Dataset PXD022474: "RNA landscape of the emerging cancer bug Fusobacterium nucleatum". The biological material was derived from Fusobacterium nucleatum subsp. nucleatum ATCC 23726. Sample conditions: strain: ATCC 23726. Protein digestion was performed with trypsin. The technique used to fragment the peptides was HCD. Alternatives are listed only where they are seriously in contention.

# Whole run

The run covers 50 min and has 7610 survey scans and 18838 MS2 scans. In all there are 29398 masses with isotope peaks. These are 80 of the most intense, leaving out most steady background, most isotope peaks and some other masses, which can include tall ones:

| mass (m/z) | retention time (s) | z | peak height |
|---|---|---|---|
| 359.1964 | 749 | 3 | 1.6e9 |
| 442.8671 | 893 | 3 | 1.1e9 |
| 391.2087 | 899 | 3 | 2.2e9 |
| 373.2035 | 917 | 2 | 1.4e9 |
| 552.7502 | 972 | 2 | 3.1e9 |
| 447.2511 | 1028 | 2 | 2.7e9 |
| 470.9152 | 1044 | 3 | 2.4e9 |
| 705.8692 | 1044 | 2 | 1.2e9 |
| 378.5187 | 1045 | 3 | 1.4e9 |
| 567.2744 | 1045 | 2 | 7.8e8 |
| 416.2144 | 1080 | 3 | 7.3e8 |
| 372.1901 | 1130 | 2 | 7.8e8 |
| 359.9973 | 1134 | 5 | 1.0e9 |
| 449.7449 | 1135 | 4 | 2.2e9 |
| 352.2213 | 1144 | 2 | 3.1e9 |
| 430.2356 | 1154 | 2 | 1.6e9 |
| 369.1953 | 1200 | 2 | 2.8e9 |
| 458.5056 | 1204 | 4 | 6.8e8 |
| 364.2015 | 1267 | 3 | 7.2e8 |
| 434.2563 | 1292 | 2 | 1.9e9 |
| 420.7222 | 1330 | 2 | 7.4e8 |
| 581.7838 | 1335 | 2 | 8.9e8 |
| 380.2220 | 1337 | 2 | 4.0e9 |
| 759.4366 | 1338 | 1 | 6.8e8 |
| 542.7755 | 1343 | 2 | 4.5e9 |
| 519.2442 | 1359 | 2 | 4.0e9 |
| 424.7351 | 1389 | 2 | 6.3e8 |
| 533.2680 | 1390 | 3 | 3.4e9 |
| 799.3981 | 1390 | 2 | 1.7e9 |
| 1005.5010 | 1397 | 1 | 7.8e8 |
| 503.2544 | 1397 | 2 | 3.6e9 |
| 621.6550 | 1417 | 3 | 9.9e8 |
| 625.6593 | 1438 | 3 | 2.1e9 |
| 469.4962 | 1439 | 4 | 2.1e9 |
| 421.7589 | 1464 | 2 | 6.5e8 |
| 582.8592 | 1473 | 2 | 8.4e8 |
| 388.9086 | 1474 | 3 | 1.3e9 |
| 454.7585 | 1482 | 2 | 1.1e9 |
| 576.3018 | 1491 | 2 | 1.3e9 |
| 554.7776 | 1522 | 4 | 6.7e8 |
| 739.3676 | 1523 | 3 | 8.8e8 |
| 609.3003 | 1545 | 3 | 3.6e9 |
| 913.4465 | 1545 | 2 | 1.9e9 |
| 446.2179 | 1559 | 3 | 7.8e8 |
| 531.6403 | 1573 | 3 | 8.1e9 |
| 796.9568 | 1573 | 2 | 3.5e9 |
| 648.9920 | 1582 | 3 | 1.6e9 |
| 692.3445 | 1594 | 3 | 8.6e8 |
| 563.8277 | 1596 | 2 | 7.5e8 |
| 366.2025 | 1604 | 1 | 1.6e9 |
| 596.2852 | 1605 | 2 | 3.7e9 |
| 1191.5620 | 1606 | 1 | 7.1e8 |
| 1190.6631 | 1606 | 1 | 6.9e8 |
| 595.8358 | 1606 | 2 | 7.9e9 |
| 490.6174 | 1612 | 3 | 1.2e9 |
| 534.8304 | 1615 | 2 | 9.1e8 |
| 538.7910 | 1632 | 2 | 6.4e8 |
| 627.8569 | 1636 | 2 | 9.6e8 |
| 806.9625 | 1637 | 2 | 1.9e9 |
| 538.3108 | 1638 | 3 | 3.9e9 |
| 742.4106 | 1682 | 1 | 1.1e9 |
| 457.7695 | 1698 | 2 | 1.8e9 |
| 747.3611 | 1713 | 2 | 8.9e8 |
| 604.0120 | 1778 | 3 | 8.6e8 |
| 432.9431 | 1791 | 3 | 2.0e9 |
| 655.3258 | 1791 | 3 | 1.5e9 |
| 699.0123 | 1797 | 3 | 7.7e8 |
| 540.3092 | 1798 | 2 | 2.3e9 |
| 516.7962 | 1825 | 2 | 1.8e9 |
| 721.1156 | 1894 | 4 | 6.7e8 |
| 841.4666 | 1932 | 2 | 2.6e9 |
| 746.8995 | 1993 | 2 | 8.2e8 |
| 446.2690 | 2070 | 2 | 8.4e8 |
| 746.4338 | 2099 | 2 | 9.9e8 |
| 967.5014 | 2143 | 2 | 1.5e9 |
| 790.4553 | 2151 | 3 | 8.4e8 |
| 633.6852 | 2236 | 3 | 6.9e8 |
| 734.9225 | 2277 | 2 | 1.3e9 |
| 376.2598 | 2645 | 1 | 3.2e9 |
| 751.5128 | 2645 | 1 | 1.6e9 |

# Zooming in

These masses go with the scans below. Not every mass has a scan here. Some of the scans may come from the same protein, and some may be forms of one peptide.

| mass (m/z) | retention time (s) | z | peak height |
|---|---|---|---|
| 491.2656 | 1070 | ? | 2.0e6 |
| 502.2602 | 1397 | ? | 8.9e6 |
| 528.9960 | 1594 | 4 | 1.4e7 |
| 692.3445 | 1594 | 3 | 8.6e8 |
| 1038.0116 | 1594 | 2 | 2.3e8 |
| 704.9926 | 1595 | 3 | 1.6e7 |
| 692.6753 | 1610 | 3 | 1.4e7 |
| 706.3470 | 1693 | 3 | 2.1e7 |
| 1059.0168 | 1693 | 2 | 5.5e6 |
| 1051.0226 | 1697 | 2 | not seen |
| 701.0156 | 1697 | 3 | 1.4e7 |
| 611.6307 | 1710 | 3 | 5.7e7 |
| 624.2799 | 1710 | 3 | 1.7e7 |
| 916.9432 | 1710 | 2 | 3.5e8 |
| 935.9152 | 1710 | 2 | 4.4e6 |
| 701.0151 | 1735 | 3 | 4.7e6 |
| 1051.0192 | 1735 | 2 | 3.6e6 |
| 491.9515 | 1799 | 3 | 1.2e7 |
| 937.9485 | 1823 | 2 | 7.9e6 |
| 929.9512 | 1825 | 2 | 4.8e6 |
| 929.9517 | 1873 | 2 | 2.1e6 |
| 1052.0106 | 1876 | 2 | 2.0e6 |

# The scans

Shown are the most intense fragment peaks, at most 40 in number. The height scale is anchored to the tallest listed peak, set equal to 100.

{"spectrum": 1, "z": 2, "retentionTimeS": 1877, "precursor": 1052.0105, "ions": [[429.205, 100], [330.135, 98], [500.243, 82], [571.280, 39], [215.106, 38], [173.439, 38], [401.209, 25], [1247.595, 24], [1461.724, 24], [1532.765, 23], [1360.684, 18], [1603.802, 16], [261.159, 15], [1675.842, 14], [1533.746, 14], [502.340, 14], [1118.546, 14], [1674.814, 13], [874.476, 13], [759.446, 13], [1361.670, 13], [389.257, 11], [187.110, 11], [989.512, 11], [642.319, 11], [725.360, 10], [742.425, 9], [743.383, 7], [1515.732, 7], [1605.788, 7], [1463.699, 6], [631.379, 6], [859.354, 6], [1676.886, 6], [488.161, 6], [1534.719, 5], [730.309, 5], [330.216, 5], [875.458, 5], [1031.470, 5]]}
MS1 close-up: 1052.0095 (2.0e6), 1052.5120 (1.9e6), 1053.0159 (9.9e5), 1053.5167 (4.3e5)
Potential peptides:
1. [Formyl]-SVDVAAATLEEDDQELKNK [85%]
Marked peaks:
187.110: a2
215.106: b2
261.159: y2
330.135: b3
389.257: y3
401.209: a4
429.205: b4
500.243: b5
502.340: y4
571.280: b6
631.379: y5
642.319: b7
725.360: b8-H2O
742.425: y6-NH3
759.446: y6
874.476: y7
989.512: y8
1118.546: y9
1247.595: y10
1360.684: y11
1461.724: y12
1515.732: y13-NH3
1532.765: y13
1603.802: y14

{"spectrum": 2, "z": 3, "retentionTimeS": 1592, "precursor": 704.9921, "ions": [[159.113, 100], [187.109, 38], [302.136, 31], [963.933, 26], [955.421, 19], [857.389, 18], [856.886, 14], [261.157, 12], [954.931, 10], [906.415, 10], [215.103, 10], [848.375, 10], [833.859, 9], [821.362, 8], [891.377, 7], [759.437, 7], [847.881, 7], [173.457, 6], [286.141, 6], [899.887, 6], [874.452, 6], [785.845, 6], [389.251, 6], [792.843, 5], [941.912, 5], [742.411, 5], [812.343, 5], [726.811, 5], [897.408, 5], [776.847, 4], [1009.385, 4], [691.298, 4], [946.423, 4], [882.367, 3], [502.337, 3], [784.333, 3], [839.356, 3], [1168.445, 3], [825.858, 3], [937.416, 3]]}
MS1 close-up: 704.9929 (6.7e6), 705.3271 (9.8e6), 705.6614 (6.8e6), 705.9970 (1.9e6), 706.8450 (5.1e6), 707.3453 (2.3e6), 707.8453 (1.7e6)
Against scan 1, the neutral mass is about 9.95 Da heavier. The peaks in common include that scan's y2, y3, y4 and y6.
Potential peptides:
1. SVDVAAATLEEDDQELKNK with a calcium ion in place of two protons (+37.947 Da); the site is not settled [90%]
Marked peaks:
159.113: a2
187.109: b2
215.103: int VD
261.157: y2
286.141: int DVA
302.136: b3
389.251: y3
502.337: y4
691.298: y11-NH3(2+)
742.411: y6-NH3
759.437: y6
776.847: y13-H2O(2+)
785.845: y13(2+)
821.362: y14(2+)
847.881: y15-H2O(2+)
848.375: y15-NH3(2+)
856.886: y15(2+)
857.389: y15(2+) 13C
874.452: y7
897.408: y16-H2O(2+)
906.415: y16(2+)
954.931: y17-H2O(2+)
955.421: y17-NH3(2+)
963.933: y17(2+)

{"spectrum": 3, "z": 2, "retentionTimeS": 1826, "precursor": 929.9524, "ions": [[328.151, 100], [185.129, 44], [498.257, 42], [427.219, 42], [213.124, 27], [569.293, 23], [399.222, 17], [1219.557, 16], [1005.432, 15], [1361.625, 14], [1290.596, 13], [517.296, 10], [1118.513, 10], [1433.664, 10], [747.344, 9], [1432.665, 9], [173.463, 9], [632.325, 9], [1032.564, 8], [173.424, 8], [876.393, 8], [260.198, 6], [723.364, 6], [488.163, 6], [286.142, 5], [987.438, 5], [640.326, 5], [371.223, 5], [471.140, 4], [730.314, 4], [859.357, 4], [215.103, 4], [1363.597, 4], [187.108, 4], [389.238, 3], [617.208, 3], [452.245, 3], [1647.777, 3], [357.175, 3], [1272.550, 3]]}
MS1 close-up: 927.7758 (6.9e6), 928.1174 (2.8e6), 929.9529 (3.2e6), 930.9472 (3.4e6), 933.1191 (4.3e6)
Potential peptides:
1. [Delta:H(2)C(2)]-SVDVAAATLEEDDQELK [90%]
Marked peaks:
185.129: a2
187.108: int VD-CO
213.124: b2
215.103: int VD
260.198: y2
328.151: b3
357.175: int DVAA
371.223: y3-H2O
389.238: y3
399.222: a4
427.219: b4
488.163: int EDDQ
498.257: b5
517.296: y4
569.293: b6
632.325: y5
640.326: b7
723.364: b8-H2O
730.314: y6-NH3
747.344: y6
859.357: y7-NH3
876.393: y7
987.438: y8-H2O
1005.432: y8
1118.513: y9
1219.557: y10
1290.596: y11
1361.625: y12
1432.665: y13
1433.664: y13 13C

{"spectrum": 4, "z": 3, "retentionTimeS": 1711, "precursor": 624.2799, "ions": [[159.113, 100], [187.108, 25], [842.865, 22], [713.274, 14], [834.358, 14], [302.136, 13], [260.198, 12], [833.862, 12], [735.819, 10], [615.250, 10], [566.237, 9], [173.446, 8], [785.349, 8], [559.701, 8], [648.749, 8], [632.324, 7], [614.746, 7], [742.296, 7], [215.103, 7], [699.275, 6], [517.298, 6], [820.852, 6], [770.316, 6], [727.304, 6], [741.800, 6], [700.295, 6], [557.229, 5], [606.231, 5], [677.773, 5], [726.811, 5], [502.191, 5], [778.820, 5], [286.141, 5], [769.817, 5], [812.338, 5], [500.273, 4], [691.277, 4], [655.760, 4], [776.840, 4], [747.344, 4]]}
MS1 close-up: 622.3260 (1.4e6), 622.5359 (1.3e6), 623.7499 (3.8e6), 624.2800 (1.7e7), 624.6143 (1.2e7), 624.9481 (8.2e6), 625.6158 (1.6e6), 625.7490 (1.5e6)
Compared with scan 2, the neutral mass is about 242.14 Da lighter. Recurring here: that scan's b2 and b3. Shifted by that mass, divided by the ion's charge: that scan's y4 to 260.198 (y2 here), y6 to 517.298 (y4 here), y7 to 632.324 (y5 here), y14(2+) to 700.295 (y12(2+) here), y15(2+) to 735.819 (y13(2+) here).
Potential peptides:
1. SVDVAAATLEEDDQELK with a calcium ion in place of two protons (+37.947 Da) (unlocalised) [90%]
Marked peaks:
159.113: a2
187.108: b2
215.103: int VD
260.198: y2
286.141: int DVA
302.136: b3
500.273: y4-NH3
517.298: y4
632.324: y5
700.295: y12(2+)
726.811: y13-H2O(2+)
727.304: y13-NH3(2+)
735.819: y13(2+)
747.344: y6
776.840: y14-NH3(2+)
785.349: y14(2+)
833.862: y15-H2O(2+)
834.358: y15-NH3(2+)
842.865: y15(2+)

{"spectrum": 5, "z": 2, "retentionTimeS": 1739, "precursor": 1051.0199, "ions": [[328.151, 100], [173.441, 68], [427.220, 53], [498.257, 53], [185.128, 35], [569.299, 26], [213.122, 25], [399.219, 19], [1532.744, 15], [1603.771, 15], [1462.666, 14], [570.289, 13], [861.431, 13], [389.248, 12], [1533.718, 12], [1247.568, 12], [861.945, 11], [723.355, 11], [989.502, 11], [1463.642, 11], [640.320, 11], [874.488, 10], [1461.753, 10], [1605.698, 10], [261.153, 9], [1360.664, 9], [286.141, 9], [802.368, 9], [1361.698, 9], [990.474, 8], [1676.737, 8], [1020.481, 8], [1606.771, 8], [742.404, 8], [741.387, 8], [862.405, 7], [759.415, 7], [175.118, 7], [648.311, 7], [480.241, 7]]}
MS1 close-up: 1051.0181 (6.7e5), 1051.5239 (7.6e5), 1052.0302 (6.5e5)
Compared with scan 3, this peptide measures about 242.13 Da heavier. The peaks in common include that scan's b2, b3, b4, b5, b6 and b7. Moved by the same mass: that scan's y6 to 989.502 (y8 here), y8 to 1247.568 (y10 here), y9 to 1360.664 (y11 here), y11 to 1532.744 (y13 here), y12 to 1603.771 (y14 here).
Potential peptides:
1. [Delta:H(2)C(2)]-SVDVAAATLEEDDQELKNK [90%]
Marked peaks:
185.128: a2
213.122: b2
261.153: y2
286.141: int DVA
328.151: b3
389.248: y3
427.220: b4
480.241: b5-H2O
498.257: b5
569.299: b6
640.320: b7
723.355: b8-H2O
741.387: b8
742.404: y6-NH3
989.502: y8
1247.568: y10
1360.664: y11
1532.744: y13
1603.771: y14

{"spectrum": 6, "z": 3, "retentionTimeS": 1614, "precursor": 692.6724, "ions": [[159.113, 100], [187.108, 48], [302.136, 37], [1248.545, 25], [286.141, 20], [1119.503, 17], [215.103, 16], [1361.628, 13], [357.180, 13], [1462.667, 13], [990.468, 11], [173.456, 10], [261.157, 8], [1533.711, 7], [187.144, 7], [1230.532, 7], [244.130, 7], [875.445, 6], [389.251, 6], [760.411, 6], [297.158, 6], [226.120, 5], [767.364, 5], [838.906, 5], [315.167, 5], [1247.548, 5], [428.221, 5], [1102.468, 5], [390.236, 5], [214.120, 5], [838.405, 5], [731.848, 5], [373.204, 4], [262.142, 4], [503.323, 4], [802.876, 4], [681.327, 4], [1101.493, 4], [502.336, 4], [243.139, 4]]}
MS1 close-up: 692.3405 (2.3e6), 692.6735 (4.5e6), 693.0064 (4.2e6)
Compared with scan 2, the neutral mass is about 36.96 Da lighter. Shared peaks include that scan's b2 and b3. Shifted by that mass, divided by the ion's charge: scan 2's y13(2+) to 767.364, y14(2+) to 802.876, y15(2+) to 838.405.
Potential peptides:
1. SVDVAAATLEEDDQELKN[Deamidated]K [55%]
2. SVDVAAATLEEDDQ[Deamidated]ELKNK [45%]
Marked peaks for the leading candidate:
159.113: a2
187.108: b2
214.120: int AAA
215.103: int VD
244.130: y2-H2O
262.142: y2
286.141: int DVA
302.136: b3
315.167: int AAAT
373.204: y3-NH3
390.236: y3
503.323: y4
681.327: y11(2+)
731.848: y12(2+)
760.411: y6
767.364: y13(2+)
802.876: y14(2+)
838.405: y15(2+)
838.906: y15(2+) 13C
875.445: y7
990.468: y8
1101.493: y9-H2O
1119.503: y9
1230.532: y10-H2O
1248.545: y10
1361.628: y11
1462.667: y12
1533.711: y13

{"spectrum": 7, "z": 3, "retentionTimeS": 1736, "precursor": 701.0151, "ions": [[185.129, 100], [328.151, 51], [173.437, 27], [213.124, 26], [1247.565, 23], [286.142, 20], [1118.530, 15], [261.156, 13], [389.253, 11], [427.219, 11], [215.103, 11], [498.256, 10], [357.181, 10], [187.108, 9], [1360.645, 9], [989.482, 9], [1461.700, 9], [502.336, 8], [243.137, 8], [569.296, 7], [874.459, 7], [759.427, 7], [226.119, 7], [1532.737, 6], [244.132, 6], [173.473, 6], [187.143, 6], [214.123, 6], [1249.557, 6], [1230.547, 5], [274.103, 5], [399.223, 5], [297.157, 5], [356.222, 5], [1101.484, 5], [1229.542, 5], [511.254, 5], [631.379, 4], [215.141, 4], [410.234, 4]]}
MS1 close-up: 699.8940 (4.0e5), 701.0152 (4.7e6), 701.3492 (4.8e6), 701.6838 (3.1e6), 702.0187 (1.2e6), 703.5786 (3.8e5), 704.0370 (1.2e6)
The same neutral mass as scan 5, at another charge and at about the same time. Shared peaks include scan 5's b5, b6, y2, y3, y8, y10, y11 and y13.
Potential peptides:
1. [Delta:H(2)C(2)]-SVDVAAATLEEDDQELKNK [90%]
Marked peaks:
185.129: a2
187.108: int VD-CO
213.124: b2
215.103: int VD
244.132: y2-NH3
261.156: y2
286.142: int DVA
328.151: b3
389.253: y3
399.223: a4
427.219: b4
498.256: b5
502.336: y4
569.296: b6
631.379: y5
759.427: y6
874.459: y7
989.482: y8
1118.530: y9
1229.542: y10-H2O
1230.547: y10-NH3
1247.565: y10
1360.645: y11
1461.700: y12
1532.737: y13

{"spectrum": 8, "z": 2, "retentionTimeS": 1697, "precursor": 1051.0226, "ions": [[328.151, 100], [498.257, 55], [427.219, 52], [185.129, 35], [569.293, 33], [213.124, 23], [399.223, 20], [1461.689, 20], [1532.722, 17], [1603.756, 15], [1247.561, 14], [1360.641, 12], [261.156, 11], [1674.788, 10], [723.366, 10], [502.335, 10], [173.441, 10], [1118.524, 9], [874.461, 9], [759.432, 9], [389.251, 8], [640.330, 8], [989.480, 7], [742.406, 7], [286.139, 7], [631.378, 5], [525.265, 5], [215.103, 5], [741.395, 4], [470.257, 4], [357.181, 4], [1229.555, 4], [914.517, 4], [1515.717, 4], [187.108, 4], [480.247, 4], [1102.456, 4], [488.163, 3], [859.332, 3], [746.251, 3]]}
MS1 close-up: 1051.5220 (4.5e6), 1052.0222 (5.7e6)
The same precursor as scan 5. Recurring here: scan 5's b7, y2, y3, y8, y10, y11, y13 and y14.
Potential peptides:
1. [Delta:H(2)C(2)]-SVDVAAATLEEDDQELKNK [90%]
Marked peaks:
185.129: a2
187.108: int VD-CO
213.124: b2
215.103: int VD
261.156: y2
286.139: int DVA
328.151: b3
389.251: y3
399.223: a4
427.219: b4
470.257: a5
480.247: b5-H2O
488.163: int EDDQ
498.257: b5
502.335: y4
569.293: b6
631.378: y5
640.330: b7
723.366: b8-H2O
742.406: y6-NH3
759.432: y6
874.461: y7
989.480: y8
1118.524: y9
1229.555: y10-H2O
1247.561: y10
1360.641: y11
1461.689: y12
1515.717: y13-NH3
1532.722: y13
1603.756: y14
1674.788: y15

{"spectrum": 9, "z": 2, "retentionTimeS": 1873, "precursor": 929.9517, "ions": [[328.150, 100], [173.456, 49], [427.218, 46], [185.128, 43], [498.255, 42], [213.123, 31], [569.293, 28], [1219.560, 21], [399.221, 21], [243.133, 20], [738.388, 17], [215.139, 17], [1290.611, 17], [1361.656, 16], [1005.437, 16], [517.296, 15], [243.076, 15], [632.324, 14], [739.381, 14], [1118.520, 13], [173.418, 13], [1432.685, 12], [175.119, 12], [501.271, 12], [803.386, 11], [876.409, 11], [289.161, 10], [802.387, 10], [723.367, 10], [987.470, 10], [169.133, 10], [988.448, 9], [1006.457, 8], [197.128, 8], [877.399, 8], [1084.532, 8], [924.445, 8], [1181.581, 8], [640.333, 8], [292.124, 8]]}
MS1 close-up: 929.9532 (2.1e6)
The same precursor as scan 3. Shared peaks include scan 3's b7, y4, y5, y8, y9, y10, y11 and y13.
Potential peptides:
1. [Delta:H(2)C(2)]-SVDVAAATLEEDDQELK [90%]
Marked peaks:
185.128: a2
197.128: int TL-H2O
213.123: b2
215.139: int TL
243.133: int LE
328.150: b3
399.221: a4
427.218: b4
498.255: b5
517.296: y4
569.293: b6
632.324: y5
640.333: b7
723.367: b8-H2O
1005.437: y8
1118.520: y9
1219.560: y10
1290.611: y11
1361.656: y12
1432.685: y13

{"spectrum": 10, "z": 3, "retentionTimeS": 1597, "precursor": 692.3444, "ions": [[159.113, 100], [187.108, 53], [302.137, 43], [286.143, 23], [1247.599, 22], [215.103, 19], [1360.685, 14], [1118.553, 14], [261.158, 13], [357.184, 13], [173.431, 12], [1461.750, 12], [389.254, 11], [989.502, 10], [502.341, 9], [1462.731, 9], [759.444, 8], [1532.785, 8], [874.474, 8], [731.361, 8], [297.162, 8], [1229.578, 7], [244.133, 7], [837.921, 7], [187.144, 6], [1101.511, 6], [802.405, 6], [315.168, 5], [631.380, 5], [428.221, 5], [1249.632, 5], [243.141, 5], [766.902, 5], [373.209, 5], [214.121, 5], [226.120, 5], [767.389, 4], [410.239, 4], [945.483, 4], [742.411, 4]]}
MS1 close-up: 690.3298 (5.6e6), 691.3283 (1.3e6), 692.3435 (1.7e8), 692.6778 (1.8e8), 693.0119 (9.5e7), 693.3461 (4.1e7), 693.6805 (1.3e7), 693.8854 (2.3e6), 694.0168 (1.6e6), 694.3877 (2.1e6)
Relative to scan 7, the neutral mass is about 26.01 Da lighter. Shared peaks include that scan's y2, y3, y4, y5, y6, y7, y8 and y9. Shifted by that mass: that scan's b2 to 187.108, b3 to 302.137.
Potential peptides:
1. SVDVAAATLEEDDQELKNK [99%]
Marked peaks:
159.113: a2
187.108: b2
214.121: int AAA
215.103: int VD
244.133: y2-NH3
261.158: y2
286.143: int DVA
302.137: b3
315.168: int AAAT
357.184: int DVAA
389.254: y3
502.341: y4
631.380: y5
731.361: y12(2+)
742.411: y6-NH3
759.444: y6
802.405: y14(2+)
837.921: y15(2+)
874.474: y7
989.502: y8
1101.511: y9-NH3
1118.553: y9
1229.578: y10-H2O
1247.599: y10
1360.685: y11
1532.785: y13

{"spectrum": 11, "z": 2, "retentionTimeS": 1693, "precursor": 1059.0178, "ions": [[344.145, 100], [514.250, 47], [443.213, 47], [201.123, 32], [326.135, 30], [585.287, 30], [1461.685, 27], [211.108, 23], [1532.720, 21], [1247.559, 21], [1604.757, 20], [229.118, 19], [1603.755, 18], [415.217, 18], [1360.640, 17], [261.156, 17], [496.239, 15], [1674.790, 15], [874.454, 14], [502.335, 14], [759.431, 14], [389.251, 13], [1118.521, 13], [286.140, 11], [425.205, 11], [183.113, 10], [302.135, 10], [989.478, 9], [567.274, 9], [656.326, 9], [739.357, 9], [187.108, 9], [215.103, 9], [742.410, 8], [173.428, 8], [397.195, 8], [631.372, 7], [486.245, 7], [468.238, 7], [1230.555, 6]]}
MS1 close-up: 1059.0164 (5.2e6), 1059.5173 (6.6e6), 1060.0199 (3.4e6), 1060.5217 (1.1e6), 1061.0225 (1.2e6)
Against scan 10, this peptide measures about 42.01 Da heavier. Recurring here: that scan's y2, y3, y4, y5, y6 and y7. Shifted by that mass: scan 10's b2 to 229.118, b3 to 344.145.
Potential peptides:
1. [Acetyl]-SVDVAAATLEEDDQELKNK [85%]
Marked peaks:
187.108: int VD-CO
201.123: a2
211.108: b2-H2O
215.103: int VD
229.118: b2
261.156: y2
326.135: b3-H2O
344.145: b3
389.251: y3
415.217: a4
425.205: b4-H2O
443.213: b4
496.239: b5-H2O
502.335: y4
514.250: b5
567.274: b6-H2O
585.287: b6
631.372: y5
656.326: b7
739.357: b8-H2O
742.410: y6-NH3
759.431: y6
874.454: y7
989.478: y8
1118.521: y9
1230.555: y10-NH3
1247.559: y10
1360.640: y11
1461.685: y12
1532.720: y13
1603.755: y14
1604.757: y14 13C
1674.790: y15

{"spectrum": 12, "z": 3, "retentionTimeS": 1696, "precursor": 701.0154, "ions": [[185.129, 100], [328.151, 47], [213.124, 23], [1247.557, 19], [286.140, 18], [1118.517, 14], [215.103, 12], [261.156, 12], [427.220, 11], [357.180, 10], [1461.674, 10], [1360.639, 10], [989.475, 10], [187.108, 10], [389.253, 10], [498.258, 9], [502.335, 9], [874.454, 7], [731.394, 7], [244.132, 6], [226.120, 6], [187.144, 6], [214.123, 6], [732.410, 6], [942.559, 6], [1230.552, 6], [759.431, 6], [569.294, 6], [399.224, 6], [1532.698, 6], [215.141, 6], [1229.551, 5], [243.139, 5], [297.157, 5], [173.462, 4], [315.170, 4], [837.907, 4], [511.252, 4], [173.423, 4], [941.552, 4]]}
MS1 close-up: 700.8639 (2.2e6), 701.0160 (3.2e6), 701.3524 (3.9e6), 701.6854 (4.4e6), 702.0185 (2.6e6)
The same neutral mass as scan 5, at another charge. Shared peaks include that scan's b3, b4, b5, b6, y2, y3, y10 and y11.
Potential peptides:
1. [Delta:H(2)C(2)]-SVDVAAATLEEDDQELKNK [90%]
Marked peaks:
185.129: a2
187.108: int VD-CO
187.144: int TL-CO
213.124: b2
215.103: int VD
215.141: int TL
244.132: y2-NH3
261.156: y2
286.140: int DVA
328.151: b3
357.180: int DVAA
389.253: y3
399.224: a4
427.220: b4
498.258: b5
502.335: y4
569.294: b6
759.431: y6
837.907: y15(2+)
874.454: y7
989.475: y8
1118.517: y9
1229.551: y10-H2O
1230.552: y10-NH3
1247.557: y10
1360.639: y11

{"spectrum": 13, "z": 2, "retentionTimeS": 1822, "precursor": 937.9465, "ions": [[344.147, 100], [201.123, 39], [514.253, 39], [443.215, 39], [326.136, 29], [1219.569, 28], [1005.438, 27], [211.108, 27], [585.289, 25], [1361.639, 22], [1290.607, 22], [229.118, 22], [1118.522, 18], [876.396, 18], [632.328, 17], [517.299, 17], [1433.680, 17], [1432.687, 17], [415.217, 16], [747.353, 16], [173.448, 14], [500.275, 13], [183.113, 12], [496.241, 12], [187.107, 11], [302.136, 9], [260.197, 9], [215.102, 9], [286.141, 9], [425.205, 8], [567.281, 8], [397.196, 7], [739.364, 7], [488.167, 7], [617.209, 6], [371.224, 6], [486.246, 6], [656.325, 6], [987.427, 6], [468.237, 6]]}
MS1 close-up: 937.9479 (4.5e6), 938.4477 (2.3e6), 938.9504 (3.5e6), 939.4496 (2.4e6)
Relative to scan 11, this peptide measures about 242.14 Da lighter. The peaks in common include scan 11's b2, b3, b4, b5, b6 and b7. Moved by the same mass: that scan's y4 to 260.197 (y2 here), y6 to 517.299 (y4 here), y8 to 747.353 (y6 here), y9 to 876.396 (y7 here), y10 to 1005.438 (y8 here).
Potential peptides:
1. [Acetyl]-SVDVAAATLEEDDQELK [85%]
Marked peaks:
187.107: int VD-CO
201.123: a2
211.108: b2-H2O
215.102: int VD
229.118: b2
260.197: y2
286.141: int DVA
326.136: b3-H2O
344.147: b3
415.217: a4
425.205: b4-H2O
443.215: b4
488.167: int EDDQ
496.241: b5-H2O
500.275: y4-NH3
514.253: b5
517.299: y4
567.281: b6-H2O
585.289: b6
632.328: y5
656.325: b7
739.364: b8-H2O
747.353: y6
876.396: y7
987.427: y8-H2O
1005.438: y8
1118.522: y9
1219.569: y10
1290.607: y11
1361.639: y12
1432.687: y13
1433.680: y13 13C

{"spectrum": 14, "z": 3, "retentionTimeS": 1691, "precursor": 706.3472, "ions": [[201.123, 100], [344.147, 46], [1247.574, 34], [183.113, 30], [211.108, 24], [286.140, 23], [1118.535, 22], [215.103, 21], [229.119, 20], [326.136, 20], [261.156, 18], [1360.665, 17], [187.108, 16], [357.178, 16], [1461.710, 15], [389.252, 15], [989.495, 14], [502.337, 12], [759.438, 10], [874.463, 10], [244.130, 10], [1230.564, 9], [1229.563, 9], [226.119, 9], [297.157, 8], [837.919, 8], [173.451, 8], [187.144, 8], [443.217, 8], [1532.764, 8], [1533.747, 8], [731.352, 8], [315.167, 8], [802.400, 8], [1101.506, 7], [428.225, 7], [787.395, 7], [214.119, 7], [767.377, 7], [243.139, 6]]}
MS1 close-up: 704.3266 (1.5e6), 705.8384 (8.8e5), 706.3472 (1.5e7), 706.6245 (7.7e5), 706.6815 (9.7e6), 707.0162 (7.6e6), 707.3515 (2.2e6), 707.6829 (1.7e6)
Same neutral mass as scan 11, in a different charge state and at about the same time. Shared peaks include scan 11's y4, y6, y7, y8, y9, y10, y11 and y12.
Potential peptides:
1. [Acetyl]-SVDVAAATLEEDDQELKNK [85%]
Marked peaks:
187.108: int VD-CO
201.123: a2
211.108: b2-H2O
214.119: int AAA
215.103: int VD
229.119: b2
244.130: y2-NH3
261.156: y2
286.140: int DVA
315.167: int AAAT
326.136: b3-H2O
344.147: b3
357.178: int DVAA
389.252: y3
443.217: b4
502.337: y4
731.352: y12(2+)
759.438: y6
802.400: y14(2+)
837.919: y15(2+)
874.463: y7
989.495: y8
1101.506: y9-NH3
1118.535: y9
1229.563: y10-H2O
1230.564: y10-NH3
1247.574: y10
1360.665: y11
1461.710: y12
1532.764: y13

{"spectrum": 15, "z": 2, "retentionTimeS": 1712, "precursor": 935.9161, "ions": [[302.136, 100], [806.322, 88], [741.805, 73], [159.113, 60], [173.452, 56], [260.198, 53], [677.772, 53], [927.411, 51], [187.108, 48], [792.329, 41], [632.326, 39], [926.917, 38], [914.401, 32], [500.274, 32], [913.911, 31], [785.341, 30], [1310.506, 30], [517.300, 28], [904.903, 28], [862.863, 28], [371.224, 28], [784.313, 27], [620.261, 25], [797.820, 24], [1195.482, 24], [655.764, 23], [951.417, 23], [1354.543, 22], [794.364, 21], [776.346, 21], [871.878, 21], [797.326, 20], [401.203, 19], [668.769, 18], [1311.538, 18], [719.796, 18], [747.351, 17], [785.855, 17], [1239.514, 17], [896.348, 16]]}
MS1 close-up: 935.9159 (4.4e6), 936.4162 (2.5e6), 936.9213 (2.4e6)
Potential peptides:
1. SVDVAAATLEEDDQELK and a calcium ion in place of two protons (+37.947 Da), position not fixed by the fragments [40%]
Marked peaks:
159.113: a2
187.108: b2
260.198: y2
302.136: b3
371.224: y3-H2O
401.203: b4
500.274: y4-NH3
517.300: y4
620.261: y10-H2O(2+)
632.326: y5
747.351: y6
776.346: y14-H2O(2+)
785.341: y14(2+)
926.917: precursor-H2O(2+)
927.411: precursor-NH3(2+)
1239.514: b12
1311.538: y11-NH3
1354.543: b13

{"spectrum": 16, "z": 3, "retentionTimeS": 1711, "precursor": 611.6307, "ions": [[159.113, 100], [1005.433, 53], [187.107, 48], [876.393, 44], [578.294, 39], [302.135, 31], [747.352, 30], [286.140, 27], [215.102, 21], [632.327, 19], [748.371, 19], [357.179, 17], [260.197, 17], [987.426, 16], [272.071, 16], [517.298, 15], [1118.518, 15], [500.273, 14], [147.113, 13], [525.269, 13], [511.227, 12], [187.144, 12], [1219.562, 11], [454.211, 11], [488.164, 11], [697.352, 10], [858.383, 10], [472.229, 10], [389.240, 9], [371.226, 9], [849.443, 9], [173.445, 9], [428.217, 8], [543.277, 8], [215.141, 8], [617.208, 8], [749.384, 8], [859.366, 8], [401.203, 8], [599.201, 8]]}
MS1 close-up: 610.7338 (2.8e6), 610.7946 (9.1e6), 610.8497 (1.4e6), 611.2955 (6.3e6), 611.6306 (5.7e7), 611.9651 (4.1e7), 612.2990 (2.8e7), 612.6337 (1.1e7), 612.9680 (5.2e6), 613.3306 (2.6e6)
Compared with scan 9, this peptide measures about 26.02 Da lighter. Recurring here: that scan's y4, y5, y8, y9 and y10. Shifted by that mass: that scan's b2 to 187.107, b3 to 302.135, b4 to 401.203, b6 to 543.277.
Potential peptides:
1. SVDVAAATLEEDDQELK [99%]
Marked peaks:
147.113: y1
159.113: a2
187.107: b2
187.144: int TL-CO
215.102: int VD
215.141: int TL
260.197: y2
286.140: int DVA
302.135: b3
357.179: int DVAA
371.226: y3-H2O
389.240: y3
401.203: b4
488.164: int EDDQ
500.273: y4-NH3
517.298: y4
525.269: b6-H2O
543.277: b6
632.327: y5
697.352: b8-H2O
747.352: y6
858.383: y7-H2O
859.366: y7-NH3
876.393: y7
987.426: y8-H2O
1005.433: y8
1118.518: y9
1219.562: y10

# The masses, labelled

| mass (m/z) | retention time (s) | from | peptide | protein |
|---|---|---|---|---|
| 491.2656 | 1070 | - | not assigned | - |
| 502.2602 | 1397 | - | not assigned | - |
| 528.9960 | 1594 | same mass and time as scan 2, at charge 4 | SVDVAAATLEEDDQELKNK with a calcium ion in place of two protons (+37.947 Da); the site is not settled | etfA |
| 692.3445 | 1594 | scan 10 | SVDVAAATLEEDDQELKNK | etfA |
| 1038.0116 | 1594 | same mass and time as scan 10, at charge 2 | SVDVAAATLEEDDQELKNK | etfA |
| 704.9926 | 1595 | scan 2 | SVDVAAATLEEDDQELKNK + a calcium ion in place of two protons (+37.947 Da) (site open) | etfA |
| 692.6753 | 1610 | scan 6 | SVDVAAATLEEDDQELKN[Deamidated]K (site uncertain) | etfA |
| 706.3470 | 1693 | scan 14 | [Acetyl]-SVDVAAATLEEDDQELKNK | etfA |
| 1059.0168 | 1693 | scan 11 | [Acetyl]-SVDVAAATLEEDDQELKNK | etfA |
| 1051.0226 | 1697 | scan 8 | [Delta:H(2)C(2)]-SVDVAAATLEEDDQELKNK | etfA |
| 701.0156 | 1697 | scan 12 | [Delta:H(2)C(2)]-SVDVAAATLEEDDQELKNK | etfA |
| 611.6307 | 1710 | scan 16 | SVDVAAATLEEDDQELK | etfA |
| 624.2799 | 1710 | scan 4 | SVDVAAATLEEDDQELK + a calcium ion in place of two protons (+37.947 Da) (site open) | etfA |
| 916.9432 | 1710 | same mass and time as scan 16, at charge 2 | SVDVAAATLEEDDQELK | etfA |
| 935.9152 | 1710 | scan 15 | SVDVAAATLEEDDQELK plus a calcium ion in place of two protons (+37.947 Da), site not determined (only a guess) | etfA, if the peptide is right |
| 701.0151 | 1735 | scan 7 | [Delta:H(2)C(2)]-SVDVAAATLEEDDQELKNK | etfA |
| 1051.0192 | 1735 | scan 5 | [Delta:H(2)C(2)]-SVDVAAATLEEDDQELKNK | etfA |
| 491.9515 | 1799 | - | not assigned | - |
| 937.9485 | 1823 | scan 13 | [Acetyl]-SVDVAAATLEEDDQELK | etfA |
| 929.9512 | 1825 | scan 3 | [Delta:H(2)C(2)]-SVDVAAATLEEDDQELK | etfA |
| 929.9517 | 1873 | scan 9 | [Delta:H(2)C(2)]-SVDVAAATLEEDDQELK | etfA |
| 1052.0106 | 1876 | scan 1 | [Formyl]-SVDVAAATLEEDDQELKNK | etfA |

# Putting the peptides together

- Scans 1, 2, 3, 4, 5, 6, 7, 8, 9, 10, 11, 12, 13, 14 and 16: 2 peptides of Electron transfer flavoprotein FAD-binding domain protein (etfA, D5RDU7). These scans cover residues 64-82 of its 391 residues. Scan 15 may belong here too.